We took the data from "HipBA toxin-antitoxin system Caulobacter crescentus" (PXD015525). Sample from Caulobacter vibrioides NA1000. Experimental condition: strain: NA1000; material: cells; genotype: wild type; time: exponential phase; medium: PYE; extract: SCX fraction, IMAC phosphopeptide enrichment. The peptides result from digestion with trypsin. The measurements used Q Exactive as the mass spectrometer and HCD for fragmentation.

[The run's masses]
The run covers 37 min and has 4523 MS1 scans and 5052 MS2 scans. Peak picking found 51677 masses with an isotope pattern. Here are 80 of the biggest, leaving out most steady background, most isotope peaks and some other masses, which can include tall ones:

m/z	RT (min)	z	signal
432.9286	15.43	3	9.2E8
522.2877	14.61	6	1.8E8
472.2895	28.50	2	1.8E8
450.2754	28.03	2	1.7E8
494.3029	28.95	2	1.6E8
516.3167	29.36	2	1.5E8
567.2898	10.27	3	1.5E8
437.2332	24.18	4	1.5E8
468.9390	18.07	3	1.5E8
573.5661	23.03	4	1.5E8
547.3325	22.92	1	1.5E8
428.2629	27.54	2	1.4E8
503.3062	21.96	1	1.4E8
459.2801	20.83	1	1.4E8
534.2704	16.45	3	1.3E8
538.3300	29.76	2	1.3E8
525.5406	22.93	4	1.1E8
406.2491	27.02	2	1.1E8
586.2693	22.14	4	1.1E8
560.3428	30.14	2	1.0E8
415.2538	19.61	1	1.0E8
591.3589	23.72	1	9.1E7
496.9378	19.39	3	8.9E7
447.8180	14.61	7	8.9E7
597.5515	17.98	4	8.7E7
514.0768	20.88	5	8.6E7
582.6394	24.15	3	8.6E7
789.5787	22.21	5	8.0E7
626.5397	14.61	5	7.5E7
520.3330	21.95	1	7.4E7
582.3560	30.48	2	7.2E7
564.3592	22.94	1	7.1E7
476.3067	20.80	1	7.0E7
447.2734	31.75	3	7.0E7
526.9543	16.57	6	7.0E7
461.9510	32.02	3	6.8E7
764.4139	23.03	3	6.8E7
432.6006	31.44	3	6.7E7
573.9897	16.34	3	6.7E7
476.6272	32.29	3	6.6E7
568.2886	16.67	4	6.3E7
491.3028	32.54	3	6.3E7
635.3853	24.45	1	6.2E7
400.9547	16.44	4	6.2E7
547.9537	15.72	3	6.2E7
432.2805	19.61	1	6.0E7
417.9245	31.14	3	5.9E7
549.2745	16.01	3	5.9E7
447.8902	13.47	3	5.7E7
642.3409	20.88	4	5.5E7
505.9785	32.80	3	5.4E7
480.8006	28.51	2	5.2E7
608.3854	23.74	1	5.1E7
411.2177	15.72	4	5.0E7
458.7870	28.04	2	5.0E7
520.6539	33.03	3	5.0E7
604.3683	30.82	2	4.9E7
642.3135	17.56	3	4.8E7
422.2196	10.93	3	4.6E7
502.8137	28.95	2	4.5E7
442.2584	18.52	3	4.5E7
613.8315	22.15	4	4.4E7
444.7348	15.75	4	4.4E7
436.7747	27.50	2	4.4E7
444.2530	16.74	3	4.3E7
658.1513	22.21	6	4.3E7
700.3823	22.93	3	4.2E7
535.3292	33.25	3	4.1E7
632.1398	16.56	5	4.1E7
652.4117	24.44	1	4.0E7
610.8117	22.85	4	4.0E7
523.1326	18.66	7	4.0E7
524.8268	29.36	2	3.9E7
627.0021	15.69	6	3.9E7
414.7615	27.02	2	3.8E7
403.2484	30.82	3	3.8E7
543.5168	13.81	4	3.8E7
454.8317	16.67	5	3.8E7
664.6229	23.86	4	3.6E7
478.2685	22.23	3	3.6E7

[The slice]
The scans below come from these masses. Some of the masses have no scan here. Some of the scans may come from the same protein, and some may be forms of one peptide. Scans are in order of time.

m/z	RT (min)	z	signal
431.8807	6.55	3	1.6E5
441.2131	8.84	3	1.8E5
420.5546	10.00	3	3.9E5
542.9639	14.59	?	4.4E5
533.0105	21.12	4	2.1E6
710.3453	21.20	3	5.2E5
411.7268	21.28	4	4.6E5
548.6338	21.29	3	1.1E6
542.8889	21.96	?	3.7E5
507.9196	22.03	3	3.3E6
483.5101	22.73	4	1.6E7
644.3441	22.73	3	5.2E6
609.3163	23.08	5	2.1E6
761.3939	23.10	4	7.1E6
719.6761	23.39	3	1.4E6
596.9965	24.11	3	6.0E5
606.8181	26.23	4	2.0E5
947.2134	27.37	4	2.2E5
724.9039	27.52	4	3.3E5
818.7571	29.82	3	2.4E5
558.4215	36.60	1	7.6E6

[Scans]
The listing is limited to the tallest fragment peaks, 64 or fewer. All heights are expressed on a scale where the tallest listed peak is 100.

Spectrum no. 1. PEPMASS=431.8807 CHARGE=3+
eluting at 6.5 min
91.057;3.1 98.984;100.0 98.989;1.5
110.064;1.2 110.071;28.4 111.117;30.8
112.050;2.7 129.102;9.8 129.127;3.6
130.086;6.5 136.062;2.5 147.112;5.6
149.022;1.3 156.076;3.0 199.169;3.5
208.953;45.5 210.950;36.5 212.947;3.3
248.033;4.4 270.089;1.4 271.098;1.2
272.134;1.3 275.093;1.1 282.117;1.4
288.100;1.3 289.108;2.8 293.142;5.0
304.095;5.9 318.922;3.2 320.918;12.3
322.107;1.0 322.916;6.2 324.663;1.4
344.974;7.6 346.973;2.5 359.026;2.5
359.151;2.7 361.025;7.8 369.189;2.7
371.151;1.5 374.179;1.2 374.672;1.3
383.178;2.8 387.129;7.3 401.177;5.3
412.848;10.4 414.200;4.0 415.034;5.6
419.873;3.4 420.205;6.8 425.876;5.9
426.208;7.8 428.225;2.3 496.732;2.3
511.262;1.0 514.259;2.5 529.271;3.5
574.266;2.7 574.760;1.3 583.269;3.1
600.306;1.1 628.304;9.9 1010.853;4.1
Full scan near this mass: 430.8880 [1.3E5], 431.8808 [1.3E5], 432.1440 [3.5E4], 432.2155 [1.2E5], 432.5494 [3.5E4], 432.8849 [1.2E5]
ID: RDELNHTGSHK, 99%
From: Tryptophan synthase beta chain (trpB, P12290)
What each peak is: {"147.112": "y1", "428.225": "y4", "529.271": "y5", "272.134": "b2", "401.177": "b3", "514.259": "b4", "628.304": "b5", "574.266": "b10++", "129.102": "y1-H2O", "130.086": "y1-NH3", "511.262": "y5-H2O", "324.663": "y6-H2O++", "374.179": "b6-H2O++", "374.672": "b6-NH3++", "496.732": "b9-H2O++", "600.306": "a5", "425.876": "p-H2O+++", "426.208": "p-NH3+++", "110.071": "imm(H)"}

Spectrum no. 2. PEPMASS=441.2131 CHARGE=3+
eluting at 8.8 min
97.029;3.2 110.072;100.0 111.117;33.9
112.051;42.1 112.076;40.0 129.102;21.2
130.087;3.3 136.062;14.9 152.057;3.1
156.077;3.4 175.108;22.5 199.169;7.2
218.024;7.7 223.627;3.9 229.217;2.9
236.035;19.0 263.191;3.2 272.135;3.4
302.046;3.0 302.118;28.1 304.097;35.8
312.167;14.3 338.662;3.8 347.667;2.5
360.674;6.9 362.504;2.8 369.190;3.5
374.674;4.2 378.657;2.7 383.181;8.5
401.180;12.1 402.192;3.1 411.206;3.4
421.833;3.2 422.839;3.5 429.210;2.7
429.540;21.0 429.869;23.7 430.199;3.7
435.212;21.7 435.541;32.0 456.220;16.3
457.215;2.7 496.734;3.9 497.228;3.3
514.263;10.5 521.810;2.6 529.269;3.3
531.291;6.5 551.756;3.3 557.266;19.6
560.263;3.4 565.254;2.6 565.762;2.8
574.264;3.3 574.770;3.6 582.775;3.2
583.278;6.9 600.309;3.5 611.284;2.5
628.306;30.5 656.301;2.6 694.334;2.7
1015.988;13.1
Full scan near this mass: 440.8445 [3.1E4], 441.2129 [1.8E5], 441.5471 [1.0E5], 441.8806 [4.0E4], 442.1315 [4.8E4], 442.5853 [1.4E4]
ID: unidentified

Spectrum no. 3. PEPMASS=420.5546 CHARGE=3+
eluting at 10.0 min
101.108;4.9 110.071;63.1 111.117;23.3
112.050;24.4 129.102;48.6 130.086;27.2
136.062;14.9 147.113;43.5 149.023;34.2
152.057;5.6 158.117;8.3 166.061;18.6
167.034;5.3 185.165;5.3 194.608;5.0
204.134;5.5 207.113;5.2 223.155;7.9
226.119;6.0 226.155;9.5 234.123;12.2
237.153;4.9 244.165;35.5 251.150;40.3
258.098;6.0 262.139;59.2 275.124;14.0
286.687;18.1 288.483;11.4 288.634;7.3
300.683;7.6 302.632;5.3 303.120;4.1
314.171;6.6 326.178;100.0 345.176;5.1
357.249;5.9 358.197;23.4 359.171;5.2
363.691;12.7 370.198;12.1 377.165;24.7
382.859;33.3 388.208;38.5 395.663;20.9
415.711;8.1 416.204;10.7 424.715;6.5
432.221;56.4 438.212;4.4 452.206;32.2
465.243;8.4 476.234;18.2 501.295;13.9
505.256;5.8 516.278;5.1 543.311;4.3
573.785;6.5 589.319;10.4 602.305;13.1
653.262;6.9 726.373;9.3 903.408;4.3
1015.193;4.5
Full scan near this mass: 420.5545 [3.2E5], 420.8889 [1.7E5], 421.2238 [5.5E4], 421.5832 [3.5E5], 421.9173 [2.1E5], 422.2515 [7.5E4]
ID: IHNQSHADIPK, 99%
From: Alpha-glucosidase (CCNA_02368, A0A0H3CAH1)
What each peak is: {"147.113": "y1", "244.165": "y2", "357.249": "y3", "543.311": "y5", "505.256": "y9++", "573.785": "y10++", "382.859": "y10+++", "251.150": "b2", "359.171": "b6++", "903.408": "b8", "452.206": "b8++", "129.102": "y1-H2O", "130.086": "y1-NH3", "226.155": "y2-H2O", "223.155": "a2", "101.108": "imm(K)", "110.071": "imm(H)"}

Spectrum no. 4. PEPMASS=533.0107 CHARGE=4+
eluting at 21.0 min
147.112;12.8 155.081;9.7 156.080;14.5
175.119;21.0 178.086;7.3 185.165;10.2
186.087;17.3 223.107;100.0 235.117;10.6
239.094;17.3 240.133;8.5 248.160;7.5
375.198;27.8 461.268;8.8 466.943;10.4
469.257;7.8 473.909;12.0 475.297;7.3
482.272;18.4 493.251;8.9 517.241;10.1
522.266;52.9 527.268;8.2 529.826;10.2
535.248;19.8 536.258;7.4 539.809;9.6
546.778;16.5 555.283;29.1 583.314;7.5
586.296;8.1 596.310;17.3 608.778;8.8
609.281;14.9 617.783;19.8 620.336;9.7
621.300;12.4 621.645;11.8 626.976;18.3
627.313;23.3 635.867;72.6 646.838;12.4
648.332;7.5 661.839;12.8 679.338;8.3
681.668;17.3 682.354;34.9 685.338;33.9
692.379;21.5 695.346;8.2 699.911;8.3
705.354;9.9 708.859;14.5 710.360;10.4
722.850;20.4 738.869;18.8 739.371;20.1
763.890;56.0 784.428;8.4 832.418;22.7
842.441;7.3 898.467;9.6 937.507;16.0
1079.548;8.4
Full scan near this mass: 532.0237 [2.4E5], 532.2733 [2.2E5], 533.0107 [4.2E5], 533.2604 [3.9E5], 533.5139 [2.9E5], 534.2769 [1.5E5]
ID: SYNTHYAGRPSPLYFAER, 99%
From: Tryptophan synthase beta chain (trpB, P12290)
What each peak is: {"175.119": "y1", "375.198": "y3", "522.266": "y4", "1079.548": "y9", "646.838": "y11++", "682.354": "y12++", "763.890": "y13++", "832.418": "y14++", "555.283": "y14+++", "626.976": "y16+++", "617.783": "b11++", "722.850": "b13++", "608.778": "b11-H2O++", "223.107": "a2", "705.354": "internal PSPLYF", "627.313": "y16+++ M+1"}

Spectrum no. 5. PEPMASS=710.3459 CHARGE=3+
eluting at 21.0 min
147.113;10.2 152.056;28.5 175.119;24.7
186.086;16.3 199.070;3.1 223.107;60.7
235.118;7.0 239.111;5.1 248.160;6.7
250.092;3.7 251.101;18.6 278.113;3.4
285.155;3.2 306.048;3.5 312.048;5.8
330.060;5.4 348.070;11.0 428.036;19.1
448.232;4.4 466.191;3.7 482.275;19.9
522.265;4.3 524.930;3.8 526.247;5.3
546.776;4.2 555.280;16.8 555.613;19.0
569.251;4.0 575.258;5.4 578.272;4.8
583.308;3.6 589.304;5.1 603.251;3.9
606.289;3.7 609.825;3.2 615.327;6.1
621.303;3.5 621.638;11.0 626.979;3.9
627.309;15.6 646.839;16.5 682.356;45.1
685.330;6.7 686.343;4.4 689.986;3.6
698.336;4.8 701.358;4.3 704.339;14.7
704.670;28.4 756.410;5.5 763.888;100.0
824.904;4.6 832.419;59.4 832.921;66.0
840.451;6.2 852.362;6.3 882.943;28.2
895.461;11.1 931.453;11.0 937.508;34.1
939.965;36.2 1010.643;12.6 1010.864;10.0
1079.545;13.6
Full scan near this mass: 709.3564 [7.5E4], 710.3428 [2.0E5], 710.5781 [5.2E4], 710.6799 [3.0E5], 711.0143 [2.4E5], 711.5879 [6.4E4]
Same neutral mass as scan 4, in a different charge state and at about the same time. The peaks in common include that scan's y1, y4, y9, y11++, y12++, y13++, y14++ and y16+++.
ID: SYNTHYAGRPSPLYFAER, 99%
From: Tryptophan synthase beta chain (trpB, P12290)
What each peak is: {"175.119": "y1", "522.265": "y4", "685.330": "y5", "895.461": "y7", "448.232": "y7++", "1079.545": "y9", "646.839": "y11++", "682.356": "y12++", "763.888": "y13++", "832.419": "y14++", "882.943": "y15++", "939.965": "y16++", "626.979": "y16+++", "251.101": "b2", "466.191": "b4", "603.251": "b5", "931.453": "y16-NH3++", "223.107": "a2", "575.258": "a5", "704.339": "p-H2O+++", "704.670": "p-NH3+++", "239.111": "internal TH", "278.113": "internal YN", "832.921": "y14++ M+1"}

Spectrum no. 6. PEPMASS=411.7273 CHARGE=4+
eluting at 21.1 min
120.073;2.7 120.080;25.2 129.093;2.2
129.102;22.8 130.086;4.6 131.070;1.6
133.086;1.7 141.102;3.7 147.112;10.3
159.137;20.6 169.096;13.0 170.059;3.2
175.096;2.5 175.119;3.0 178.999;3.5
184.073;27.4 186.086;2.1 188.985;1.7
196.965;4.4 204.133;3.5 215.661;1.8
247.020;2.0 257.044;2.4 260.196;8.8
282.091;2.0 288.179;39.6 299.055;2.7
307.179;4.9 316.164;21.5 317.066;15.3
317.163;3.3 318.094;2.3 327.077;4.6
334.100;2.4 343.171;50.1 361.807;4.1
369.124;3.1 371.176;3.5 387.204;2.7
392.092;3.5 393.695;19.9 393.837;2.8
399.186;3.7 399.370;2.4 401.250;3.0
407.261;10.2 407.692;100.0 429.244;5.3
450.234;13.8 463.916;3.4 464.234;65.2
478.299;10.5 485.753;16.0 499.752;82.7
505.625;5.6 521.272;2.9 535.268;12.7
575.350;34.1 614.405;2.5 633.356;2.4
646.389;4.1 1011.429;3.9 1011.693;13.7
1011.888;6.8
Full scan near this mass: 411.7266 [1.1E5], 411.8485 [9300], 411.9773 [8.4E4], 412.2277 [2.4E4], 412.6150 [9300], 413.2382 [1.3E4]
ID: RARGEDEIAAPAFLK, 99%
From: ATP-dependent transporter SufC (sufC, A0A0H3C8K7)
What each peak is: {"147.112": "y1", "260.196": "y2", "407.261": "y3", "204.133": "y3++", "478.299": "y4", "575.350": "y5", "288.179": "y5++", "646.389": "y6", "343.171": "b6++", "407.692": "b7++", "464.234": "b8++", "499.752": "b9++", "535.268": "b10++", "129.102": "y1-H2O", "130.086": "y1-NH3", "141.102": "internal AP-CO", "169.096": "internal AP", "316.164": "internal PAF", "387.204": "internal APAF", "429.244": "internal PAFL", "120.080": "imm(F)"}

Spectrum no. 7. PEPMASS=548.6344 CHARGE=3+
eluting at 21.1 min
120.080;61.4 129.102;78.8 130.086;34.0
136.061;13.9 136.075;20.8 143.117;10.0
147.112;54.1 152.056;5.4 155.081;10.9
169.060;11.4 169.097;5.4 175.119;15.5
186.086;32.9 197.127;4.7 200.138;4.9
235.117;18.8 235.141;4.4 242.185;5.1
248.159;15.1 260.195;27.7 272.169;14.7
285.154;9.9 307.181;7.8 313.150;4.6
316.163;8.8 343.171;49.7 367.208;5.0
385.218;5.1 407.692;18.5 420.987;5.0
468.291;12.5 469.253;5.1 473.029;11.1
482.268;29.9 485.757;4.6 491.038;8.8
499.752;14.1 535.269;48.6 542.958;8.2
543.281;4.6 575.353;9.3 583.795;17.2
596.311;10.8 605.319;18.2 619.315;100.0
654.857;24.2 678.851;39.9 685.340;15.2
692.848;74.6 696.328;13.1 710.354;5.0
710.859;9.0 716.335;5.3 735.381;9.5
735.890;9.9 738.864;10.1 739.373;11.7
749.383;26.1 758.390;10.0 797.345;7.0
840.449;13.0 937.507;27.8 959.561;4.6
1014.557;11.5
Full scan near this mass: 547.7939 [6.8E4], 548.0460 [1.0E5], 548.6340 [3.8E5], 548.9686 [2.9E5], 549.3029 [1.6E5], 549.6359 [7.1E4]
Same neutral mass as scan 6, at another charge and at about the same time. Shared peaks include scan 6's b6++, b7++, b9++, b10++, y1, y2 and y5.
ID: RARGEDEIAAPAFLK, 99%
From: ATP-dependent transporter SufC (sufC, A0A0H3C8K7)
What each peak is: {"147.112": "y1", "260.195": "y2", "575.353": "y5", "959.561": "y9", "685.340": "b6", "343.171": "b6++", "407.692": "b7++", "499.752": "b9++", "535.269": "b10++", "583.795": "b11++", "619.315": "b12++", "692.848": "b13++", "749.383": "b14++", "129.102": "y1-H2O", "130.086": "y1-NH3", "242.185": "y2-H2O", "735.381": "y14-H2O++", "797.345": "b7-NH3", "542.958": "p-NH3+++", "169.097": "internal AP", "316.163": "internal PAF", "120.080": "imm(F)"}

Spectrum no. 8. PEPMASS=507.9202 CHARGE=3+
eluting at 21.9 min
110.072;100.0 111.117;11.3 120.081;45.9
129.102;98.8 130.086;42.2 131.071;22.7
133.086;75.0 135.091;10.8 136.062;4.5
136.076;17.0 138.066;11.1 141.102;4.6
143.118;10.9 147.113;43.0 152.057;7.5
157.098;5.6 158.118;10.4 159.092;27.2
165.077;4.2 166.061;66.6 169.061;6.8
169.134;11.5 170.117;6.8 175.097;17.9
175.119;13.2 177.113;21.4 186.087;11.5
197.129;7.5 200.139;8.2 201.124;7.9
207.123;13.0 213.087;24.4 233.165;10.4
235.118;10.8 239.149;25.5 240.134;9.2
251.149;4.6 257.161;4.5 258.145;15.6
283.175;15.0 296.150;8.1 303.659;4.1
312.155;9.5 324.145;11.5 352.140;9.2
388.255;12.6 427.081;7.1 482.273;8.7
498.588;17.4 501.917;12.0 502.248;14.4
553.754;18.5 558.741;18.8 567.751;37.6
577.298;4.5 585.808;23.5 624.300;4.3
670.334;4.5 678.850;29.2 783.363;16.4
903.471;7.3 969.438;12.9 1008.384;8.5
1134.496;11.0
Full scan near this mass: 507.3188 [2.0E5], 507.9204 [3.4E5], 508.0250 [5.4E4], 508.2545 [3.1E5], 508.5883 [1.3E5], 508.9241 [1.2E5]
ID: [+27.9949]-HWGDRPLEDLQK, 40% or another sequence or form, 60%
From: Acylamino-acid-releasing enzyme (CCNA_02065, A0A0H3C9P9), if the peptide is right
What each peak is: {"147.113": "y1", "388.255": "y3", "585.808": "y10++", "678.850": "y11++", "166.061": "b1", "352.140": "b2", "1134.496": "b9", "567.751": "b9++", "624.300": "b10++", "129.102": "y1-H2O", "130.086": "y1-NH3", "257.161": "y2-H2O", "258.145": "y2-NH3", "577.298": "y10-NH3++", "670.334": "y11-NH3++", "558.741": "b9-H2O++", "138.066": "a1", "324.145": "a2", "501.917": "p-H2O+++", "502.248": "p-NH3+++", "482.273": "internal DRPL", "110.072": "imm(H)", "159.092": "imm(W)"}

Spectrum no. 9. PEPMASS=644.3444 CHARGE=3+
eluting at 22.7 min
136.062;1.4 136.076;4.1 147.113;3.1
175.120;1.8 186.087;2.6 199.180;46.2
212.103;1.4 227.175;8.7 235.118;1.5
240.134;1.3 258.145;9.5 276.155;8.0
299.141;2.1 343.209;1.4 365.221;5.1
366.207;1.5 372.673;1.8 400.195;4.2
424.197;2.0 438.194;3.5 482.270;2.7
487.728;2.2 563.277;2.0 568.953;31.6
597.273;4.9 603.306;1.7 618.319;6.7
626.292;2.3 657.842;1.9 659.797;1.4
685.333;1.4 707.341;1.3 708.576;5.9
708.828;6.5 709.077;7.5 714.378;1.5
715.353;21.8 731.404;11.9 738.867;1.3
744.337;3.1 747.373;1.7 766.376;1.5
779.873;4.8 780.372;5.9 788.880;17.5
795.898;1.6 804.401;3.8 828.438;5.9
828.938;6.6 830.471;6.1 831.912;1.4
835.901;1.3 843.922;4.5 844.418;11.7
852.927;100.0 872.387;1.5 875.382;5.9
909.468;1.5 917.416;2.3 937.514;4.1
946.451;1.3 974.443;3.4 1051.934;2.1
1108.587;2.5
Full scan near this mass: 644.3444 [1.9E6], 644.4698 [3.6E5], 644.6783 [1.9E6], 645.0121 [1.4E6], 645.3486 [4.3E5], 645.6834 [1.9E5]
ID: LIPNNRDFMVLARDEK, 99%
From: Acetylornithine aminotransferase 2 (argD2, Q9A652)
What each peak is: {"147.113": "y1", "276.155": "y2", "618.319": "y5", "731.404": "y6", "366.207": "y6++", "830.471": "y7", "1108.587": "y9", "747.373": "y12++", "804.401": "y13++", "852.927": "y14++", "568.953": "y14+++", "909.468": "y15++", "227.175": "b2", "828.438": "b14++", "258.145": "y2-H2O", "714.378": "y6-NH3", "603.306": "y10-H2O++", "738.867": "y12-NH3++", "843.922": "y14-H2O++", "844.418": "y14-NH3++", "199.180": "a2", "212.103": "internal PN", "597.273": "internal PNNRD", "744.337": "internal PNNRDF", "828.938": "b14++ M+1"}

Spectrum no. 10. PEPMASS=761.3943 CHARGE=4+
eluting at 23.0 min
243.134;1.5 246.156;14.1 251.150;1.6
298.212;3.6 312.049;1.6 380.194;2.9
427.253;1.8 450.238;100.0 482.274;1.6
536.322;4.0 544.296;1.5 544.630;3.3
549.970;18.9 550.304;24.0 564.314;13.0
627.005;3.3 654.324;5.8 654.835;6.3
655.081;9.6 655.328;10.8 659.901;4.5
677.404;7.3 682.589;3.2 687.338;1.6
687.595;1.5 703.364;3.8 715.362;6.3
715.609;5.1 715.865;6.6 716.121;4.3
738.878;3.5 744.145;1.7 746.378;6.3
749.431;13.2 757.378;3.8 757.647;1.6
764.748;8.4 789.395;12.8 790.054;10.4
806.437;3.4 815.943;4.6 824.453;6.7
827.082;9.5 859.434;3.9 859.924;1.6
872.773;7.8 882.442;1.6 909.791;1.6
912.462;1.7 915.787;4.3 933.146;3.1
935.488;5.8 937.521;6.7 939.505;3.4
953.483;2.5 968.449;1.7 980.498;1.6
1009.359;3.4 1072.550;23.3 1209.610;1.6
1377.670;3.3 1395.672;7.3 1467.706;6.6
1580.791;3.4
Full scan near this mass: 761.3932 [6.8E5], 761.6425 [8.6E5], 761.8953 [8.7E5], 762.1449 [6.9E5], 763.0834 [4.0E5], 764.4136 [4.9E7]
ID: AILEHIEETETEPPLLGRDPAERAEAR, 90%
From: FtsZ-localized protein A (fzlA, A0A0H3CDY2)
What each peak is: {"246.156": "y2", "450.238": "y8++", "824.453": "y15++", "549.970": "y15+++", "939.505": "y17++", "703.364": "y19+++", "746.378": "y20+++", "789.395": "y21+++", "827.082": "y22+++", "872.773": "y23+++", "915.787": "y24+++", "953.483": "y25+++", "298.212": "b3", "427.253": "b4", "564.314": "b5", "677.404": "b6", "806.437": "b7", "935.488": "b8", "1395.672": "b12", "1072.550": "b19++", "715.362": "b19+++", "933.146": "b25+++", "882.442": "y8-NH3", "1209.610": "y11-H2O", "815.943": "y15-NH3++", "1377.670": "b12-H2O", "536.322": "a5", "243.134": "internal LE", "251.150": "internal HI", "380.194": "internal LEH", "654.324": "internal PAERAE", "550.304": "y15+++ M+1"}

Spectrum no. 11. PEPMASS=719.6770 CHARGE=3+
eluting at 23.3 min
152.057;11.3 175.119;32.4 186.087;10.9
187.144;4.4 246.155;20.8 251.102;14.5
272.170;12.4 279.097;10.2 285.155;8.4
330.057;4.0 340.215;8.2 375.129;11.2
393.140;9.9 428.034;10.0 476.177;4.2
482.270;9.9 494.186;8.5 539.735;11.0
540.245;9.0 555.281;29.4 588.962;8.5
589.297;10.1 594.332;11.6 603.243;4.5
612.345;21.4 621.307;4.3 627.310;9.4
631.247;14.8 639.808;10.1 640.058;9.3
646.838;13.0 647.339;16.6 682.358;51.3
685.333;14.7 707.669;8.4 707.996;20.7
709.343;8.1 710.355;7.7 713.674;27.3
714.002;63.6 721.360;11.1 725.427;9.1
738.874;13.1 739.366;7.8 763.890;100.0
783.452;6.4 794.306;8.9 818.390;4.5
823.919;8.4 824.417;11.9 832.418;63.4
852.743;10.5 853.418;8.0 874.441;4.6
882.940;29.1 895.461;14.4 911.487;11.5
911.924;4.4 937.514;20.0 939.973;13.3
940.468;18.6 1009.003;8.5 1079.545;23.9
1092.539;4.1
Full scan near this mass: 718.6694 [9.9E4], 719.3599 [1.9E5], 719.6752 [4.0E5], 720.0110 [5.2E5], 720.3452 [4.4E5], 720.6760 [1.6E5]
Against scan 5, the neutral mass is about 27.99 Da heavier. Recurring here: that scan's y7, y9, y11++, y12++, y13++, y14++, y15++ and y16++. Moved by the same mass: scan 5's b2 to 279.097, b4 to 494.186, b5 to 631.247.
ID: [+27.9949]-SYNTHYAGRPSPLYFAER, 80% or another sequence or form, 20%
From: Tryptophan synthase beta chain (trpB, P12290), if the peptide is right
What each peak is: {"175.119": "y1", "685.333": "y5", "895.461": "y7", "1079.545": "y9", "646.838": "y11++", "682.358": "y12++", "763.890": "y13++", "832.418": "y14++", "882.940": "y15++", "588.962": "y15+++", "939.973": "y16++", "279.097": "b2", "393.140": "b3", "494.186": "b4", "631.247": "b5", "794.306": "b6", "539.735": "b9++", "818.390": "b14++", "874.441": "y15-NH3++", "375.129": "b3-H2O", "476.177": "b4-H2O", "251.102": "a2", "713.674": "p-H2O+++", "714.002": "p-NH3+++", "589.297": "y15+++ M+1", "647.339": "y11++ M+1", "940.468": "y16++ M+1"}

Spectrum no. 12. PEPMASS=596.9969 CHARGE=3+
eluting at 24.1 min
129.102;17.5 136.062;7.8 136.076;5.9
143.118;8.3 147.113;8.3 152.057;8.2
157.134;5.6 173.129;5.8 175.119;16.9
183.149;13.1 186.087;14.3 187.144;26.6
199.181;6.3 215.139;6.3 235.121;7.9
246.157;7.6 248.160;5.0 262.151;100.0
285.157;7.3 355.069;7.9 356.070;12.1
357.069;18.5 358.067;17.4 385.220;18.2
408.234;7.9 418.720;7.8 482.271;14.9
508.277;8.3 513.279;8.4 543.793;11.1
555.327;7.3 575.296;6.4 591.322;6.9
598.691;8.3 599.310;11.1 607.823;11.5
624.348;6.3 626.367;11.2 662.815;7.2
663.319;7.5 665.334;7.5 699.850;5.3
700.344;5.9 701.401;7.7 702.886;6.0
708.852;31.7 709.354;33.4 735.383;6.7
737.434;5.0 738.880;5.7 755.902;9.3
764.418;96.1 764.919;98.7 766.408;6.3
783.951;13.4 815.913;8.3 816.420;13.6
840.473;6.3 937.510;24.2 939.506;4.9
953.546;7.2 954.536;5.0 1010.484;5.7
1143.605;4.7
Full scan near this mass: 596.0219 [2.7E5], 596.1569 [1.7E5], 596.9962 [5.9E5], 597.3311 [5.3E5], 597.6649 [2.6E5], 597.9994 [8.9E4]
ID: RIDQLLVDRGVFDSR, 99%
From: rRNA methylase (CCNA_01385, A0A0H3C7Y8)
What each peak is: {"175.119": "y1", "262.151": "y2", "418.720": "y7++", "702.886": "y12++", "385.220": "b3", "513.279": "b4", "626.367": "b5", "953.546": "b8", "555.327": "b9++", "764.418": "b13++", "755.902": "b13-NH3++", "591.322": "p-NH3+++", "764.919": "b13++ M+1"}

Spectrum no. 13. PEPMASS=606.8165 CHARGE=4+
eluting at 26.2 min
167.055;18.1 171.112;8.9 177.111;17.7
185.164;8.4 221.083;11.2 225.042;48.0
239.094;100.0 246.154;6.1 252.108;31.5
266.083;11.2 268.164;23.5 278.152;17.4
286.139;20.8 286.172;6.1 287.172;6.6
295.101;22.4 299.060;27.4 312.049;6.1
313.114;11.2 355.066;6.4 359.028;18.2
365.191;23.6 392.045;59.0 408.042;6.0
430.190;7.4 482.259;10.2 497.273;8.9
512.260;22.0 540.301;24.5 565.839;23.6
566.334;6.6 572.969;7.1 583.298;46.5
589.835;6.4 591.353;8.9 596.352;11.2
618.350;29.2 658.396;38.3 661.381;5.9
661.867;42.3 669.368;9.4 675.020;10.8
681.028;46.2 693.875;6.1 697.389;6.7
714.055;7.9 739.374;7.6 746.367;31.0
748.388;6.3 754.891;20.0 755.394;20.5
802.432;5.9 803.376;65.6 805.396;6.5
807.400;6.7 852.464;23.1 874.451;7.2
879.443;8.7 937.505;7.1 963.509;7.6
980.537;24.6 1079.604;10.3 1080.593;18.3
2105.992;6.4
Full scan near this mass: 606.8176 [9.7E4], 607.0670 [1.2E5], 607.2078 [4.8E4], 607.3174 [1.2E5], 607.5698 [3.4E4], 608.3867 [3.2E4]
ID: NHLFAYGLDASGVVQGHPVALMK, 99%
From: Acylamino-acid-releasing enzyme (CCNA_02065, A0A0H3C9P9)
What each peak is: {"278.152": "y2", "658.396": "y6", "852.464": "y8", "980.537": "y9", "1079.604": "y10", "540.301": "y10++", "589.835": "y11++", "618.350": "y12++", "661.867": "y13++", "697.389": "y14++", "754.891": "y15++", "252.108": "b2", "365.191": "b3", "512.260": "b4", "583.298": "b5", "746.367": "b6", "803.376": "b7", "963.509": "y9-NH3", "482.259": "y9-NH3++", "802.432": "y16-H2O++", "171.112": "internal GL", "268.164": "internal PVA", "286.139": "internal GLD", "755.394": "y15++ M+1"}

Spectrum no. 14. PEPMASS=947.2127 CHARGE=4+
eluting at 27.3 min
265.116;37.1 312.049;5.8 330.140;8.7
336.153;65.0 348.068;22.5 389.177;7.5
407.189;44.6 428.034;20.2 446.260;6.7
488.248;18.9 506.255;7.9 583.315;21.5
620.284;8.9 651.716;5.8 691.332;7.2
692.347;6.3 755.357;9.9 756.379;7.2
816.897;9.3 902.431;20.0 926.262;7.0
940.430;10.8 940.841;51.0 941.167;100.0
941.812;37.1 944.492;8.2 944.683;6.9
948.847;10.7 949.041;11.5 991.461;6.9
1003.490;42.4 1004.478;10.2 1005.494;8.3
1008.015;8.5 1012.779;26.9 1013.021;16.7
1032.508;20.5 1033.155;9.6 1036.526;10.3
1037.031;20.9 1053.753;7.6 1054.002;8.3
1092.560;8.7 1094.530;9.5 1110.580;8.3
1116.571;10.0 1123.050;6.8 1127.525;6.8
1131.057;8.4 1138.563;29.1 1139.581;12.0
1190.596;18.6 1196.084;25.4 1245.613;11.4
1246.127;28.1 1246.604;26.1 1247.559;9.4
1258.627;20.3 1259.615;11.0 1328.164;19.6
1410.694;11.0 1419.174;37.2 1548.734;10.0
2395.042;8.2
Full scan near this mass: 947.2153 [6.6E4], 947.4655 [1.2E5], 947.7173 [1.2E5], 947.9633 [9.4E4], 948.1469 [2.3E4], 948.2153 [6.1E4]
ID: TYAAVNASGNPSYVDGFGPRLPGYSQLTFGDHDAIK, 90%
From: Acetylornithine aminotransferase 2 (argD2, Q9A652)
What each peak is: {"446.260": "y4", "583.315": "y5", "755.357": "y7", "902.431": "y8", "1003.490": "y9", "1116.571": "y10", "1008.015": "y18++", "1036.526": "y19++", "1138.563": "y21++", "1196.084": "y22++", "1245.613": "y23++", "1419.174": "y26++", "1032.508": "y29+++", "265.116": "b2", "336.153": "b3", "407.189": "b4", "506.255": "b5", "691.332": "b7", "1410.694": "y26-NH3++", "389.177": "b4-H2O", "488.248": "b5-H2O", "330.140": "internal NASG", "1037.031": "y19++ M+1"}

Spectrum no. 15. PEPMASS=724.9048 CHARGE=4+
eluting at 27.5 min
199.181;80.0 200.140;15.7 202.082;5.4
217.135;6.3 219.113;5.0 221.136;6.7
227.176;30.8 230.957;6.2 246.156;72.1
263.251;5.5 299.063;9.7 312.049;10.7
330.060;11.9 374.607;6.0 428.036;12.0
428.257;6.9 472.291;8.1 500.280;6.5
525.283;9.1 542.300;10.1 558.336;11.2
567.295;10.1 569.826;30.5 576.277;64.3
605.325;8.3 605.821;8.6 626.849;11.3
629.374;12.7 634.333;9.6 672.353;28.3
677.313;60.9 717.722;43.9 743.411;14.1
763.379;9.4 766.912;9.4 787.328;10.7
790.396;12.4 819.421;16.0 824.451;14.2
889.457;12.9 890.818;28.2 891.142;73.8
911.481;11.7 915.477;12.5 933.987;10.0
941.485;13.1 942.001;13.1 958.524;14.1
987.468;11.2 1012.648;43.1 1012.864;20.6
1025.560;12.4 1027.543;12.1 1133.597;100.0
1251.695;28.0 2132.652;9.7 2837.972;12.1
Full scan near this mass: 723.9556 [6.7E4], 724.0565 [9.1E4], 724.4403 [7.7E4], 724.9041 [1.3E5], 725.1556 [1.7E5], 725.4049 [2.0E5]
ID: LINSLRPTIGGELEAAKPFVLTGSADAR, 90%
From: Cell wall hydrolase family protein (CCNA_02965, A0A0H3CB37)
What each peak is: {"246.156": "y2", "576.277": "y6", "677.313": "y7", "790.396": "y8", "889.457": "y9", "1133.597": "y11", "567.295": "y11++", "766.912": "y15++", "890.818": "y26+++", "227.176": "b2", "428.257": "b4", "1251.695": "b12", "199.181": "a2", "200.140": "internal AK", "202.082": "internal NS", "472.291": "internal KPFV"}

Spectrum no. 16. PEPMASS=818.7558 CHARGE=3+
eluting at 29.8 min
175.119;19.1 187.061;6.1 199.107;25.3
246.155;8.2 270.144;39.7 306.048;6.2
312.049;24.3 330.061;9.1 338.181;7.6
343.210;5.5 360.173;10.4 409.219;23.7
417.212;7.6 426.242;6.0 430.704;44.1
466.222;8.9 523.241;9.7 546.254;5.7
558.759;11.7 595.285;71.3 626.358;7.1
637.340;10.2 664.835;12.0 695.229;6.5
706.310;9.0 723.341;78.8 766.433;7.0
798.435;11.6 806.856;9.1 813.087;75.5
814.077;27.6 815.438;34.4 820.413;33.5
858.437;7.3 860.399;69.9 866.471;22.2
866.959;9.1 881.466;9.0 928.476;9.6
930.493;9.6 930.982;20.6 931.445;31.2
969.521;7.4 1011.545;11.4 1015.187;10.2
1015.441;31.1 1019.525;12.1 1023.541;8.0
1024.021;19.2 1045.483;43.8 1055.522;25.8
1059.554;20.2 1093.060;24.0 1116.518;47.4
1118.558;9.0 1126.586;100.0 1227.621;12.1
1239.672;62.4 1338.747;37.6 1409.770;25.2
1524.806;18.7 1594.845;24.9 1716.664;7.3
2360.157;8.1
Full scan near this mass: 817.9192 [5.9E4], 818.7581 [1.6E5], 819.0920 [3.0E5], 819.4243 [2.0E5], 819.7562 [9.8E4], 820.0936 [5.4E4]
ID: [+27.9949]-GLAFELRPVDLVANAHQGEAYR, 80% or another sequence or form, 20%
From: Maleylpyruvate isomerase (CCNA_03683, A0A0H3CFM6), if the peptide is right
What each peak is: {"175.119": "y1", "338.181": "y2", "409.219": "y3", "595.285": "y5", "723.341": "y6", "860.399": "y7", "430.704": "y7++", "931.445": "y8", "466.222": "y8++", "1045.483": "y9", "523.241": "y9++", "1116.518": "y10", "558.759": "y10++", "664.835": "y12++", "820.413": "y15++", "1019.525": "y18++", "1093.060": "y19++", "199.107": "b2", "270.144": "b3", "417.212": "b4", "546.254": "b5", "815.438": "b7", "1126.586": "b10", "1239.672": "b11", "1338.747": "b12", "1409.770": "b13", "1594.845": "b15", "866.471": "b16++", "930.493": "b17++", "706.310": "y6-NH3", "813.087": "p-NH3+++", "1227.621": "p++"}

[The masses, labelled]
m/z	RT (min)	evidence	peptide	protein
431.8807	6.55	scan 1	RDELNHTGSHK	trpB
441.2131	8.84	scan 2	unknown	-
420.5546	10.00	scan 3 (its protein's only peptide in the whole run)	IHNQSHADIPK	Alpha-glucosidase (A0A0H3CAH1) (rests on one peptide)
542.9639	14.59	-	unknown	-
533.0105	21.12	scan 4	SYNTHYAGRPSPLYFAER	trpB
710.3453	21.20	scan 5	SYNTHYAGRPSPLYFAER	trpB
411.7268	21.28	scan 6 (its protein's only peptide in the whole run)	RARGEDEIAAPAFLK	sufC (rests on one peptide)
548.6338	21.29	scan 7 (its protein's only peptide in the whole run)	RARGEDEIAAPAFLK	sufC (rests on one peptide)
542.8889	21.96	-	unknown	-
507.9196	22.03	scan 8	[+27.9949]-HWGDRPLEDLQK (only a guess)	Acylamino-acid-releasing enzyme (A0A0H3C9P9), if the peptide is right
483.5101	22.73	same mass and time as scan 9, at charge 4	LIPNNRDFMVLARDEK	argD2
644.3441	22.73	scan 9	LIPNNRDFMVLARDEK	argD2
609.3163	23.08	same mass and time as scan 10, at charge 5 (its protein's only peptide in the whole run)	AILEHIEETETEPPLLGRDPAERAEAR	fzlA (rests on one peptide)
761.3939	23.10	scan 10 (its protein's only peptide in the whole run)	AILEHIEETETEPPLLGRDPAERAEAR	fzlA (rests on one peptide)
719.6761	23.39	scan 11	[+27.9949]-SYNTHYAGRPSPLYFAER (uncertain)	trpB, if the peptide is right
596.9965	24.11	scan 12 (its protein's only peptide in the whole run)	RIDQLLVDRGVFDSR	rRNA methylase (A0A0H3C7Y8) (rests on one peptide)
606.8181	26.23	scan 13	NHLFAYGLDASGVVQGHPVALMK	Acylamino-acid-releasing enzyme (A0A0H3C9P9)
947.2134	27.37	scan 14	TYAAVNASGNPSYVDGFGPRLPGYSQLTFGDHDAIK	argD2
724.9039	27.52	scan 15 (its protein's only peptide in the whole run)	LINSLRPTIGGELEAAKPFVLTGSADAR	Cell wall hydrolase family protein (A0A0H3CB37) (rests on one peptide)
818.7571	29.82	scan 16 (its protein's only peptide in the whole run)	[+27.9949]-GLAFELRPVDLVANAHQGEAYR (uncertain)	Maleylpyruvate isomerase (A0A0H3CFM6), if the peptide is right (rests on one peptide)
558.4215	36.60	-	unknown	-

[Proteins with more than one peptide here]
- Scans 1, 4 and 5: 2 peptides of Tryptophan synthase beta chain (trpB, P12290). These scans cover residues 58-75 and 89-99 of its 406 residues. Scan 11 may belong here too.
- Scans 9 and 14: 2 peptides of Acetylornithine aminotransferase 2 (argD2, Q9A652). These scans cover residues 142-177 and 346-361 of its 405 residues.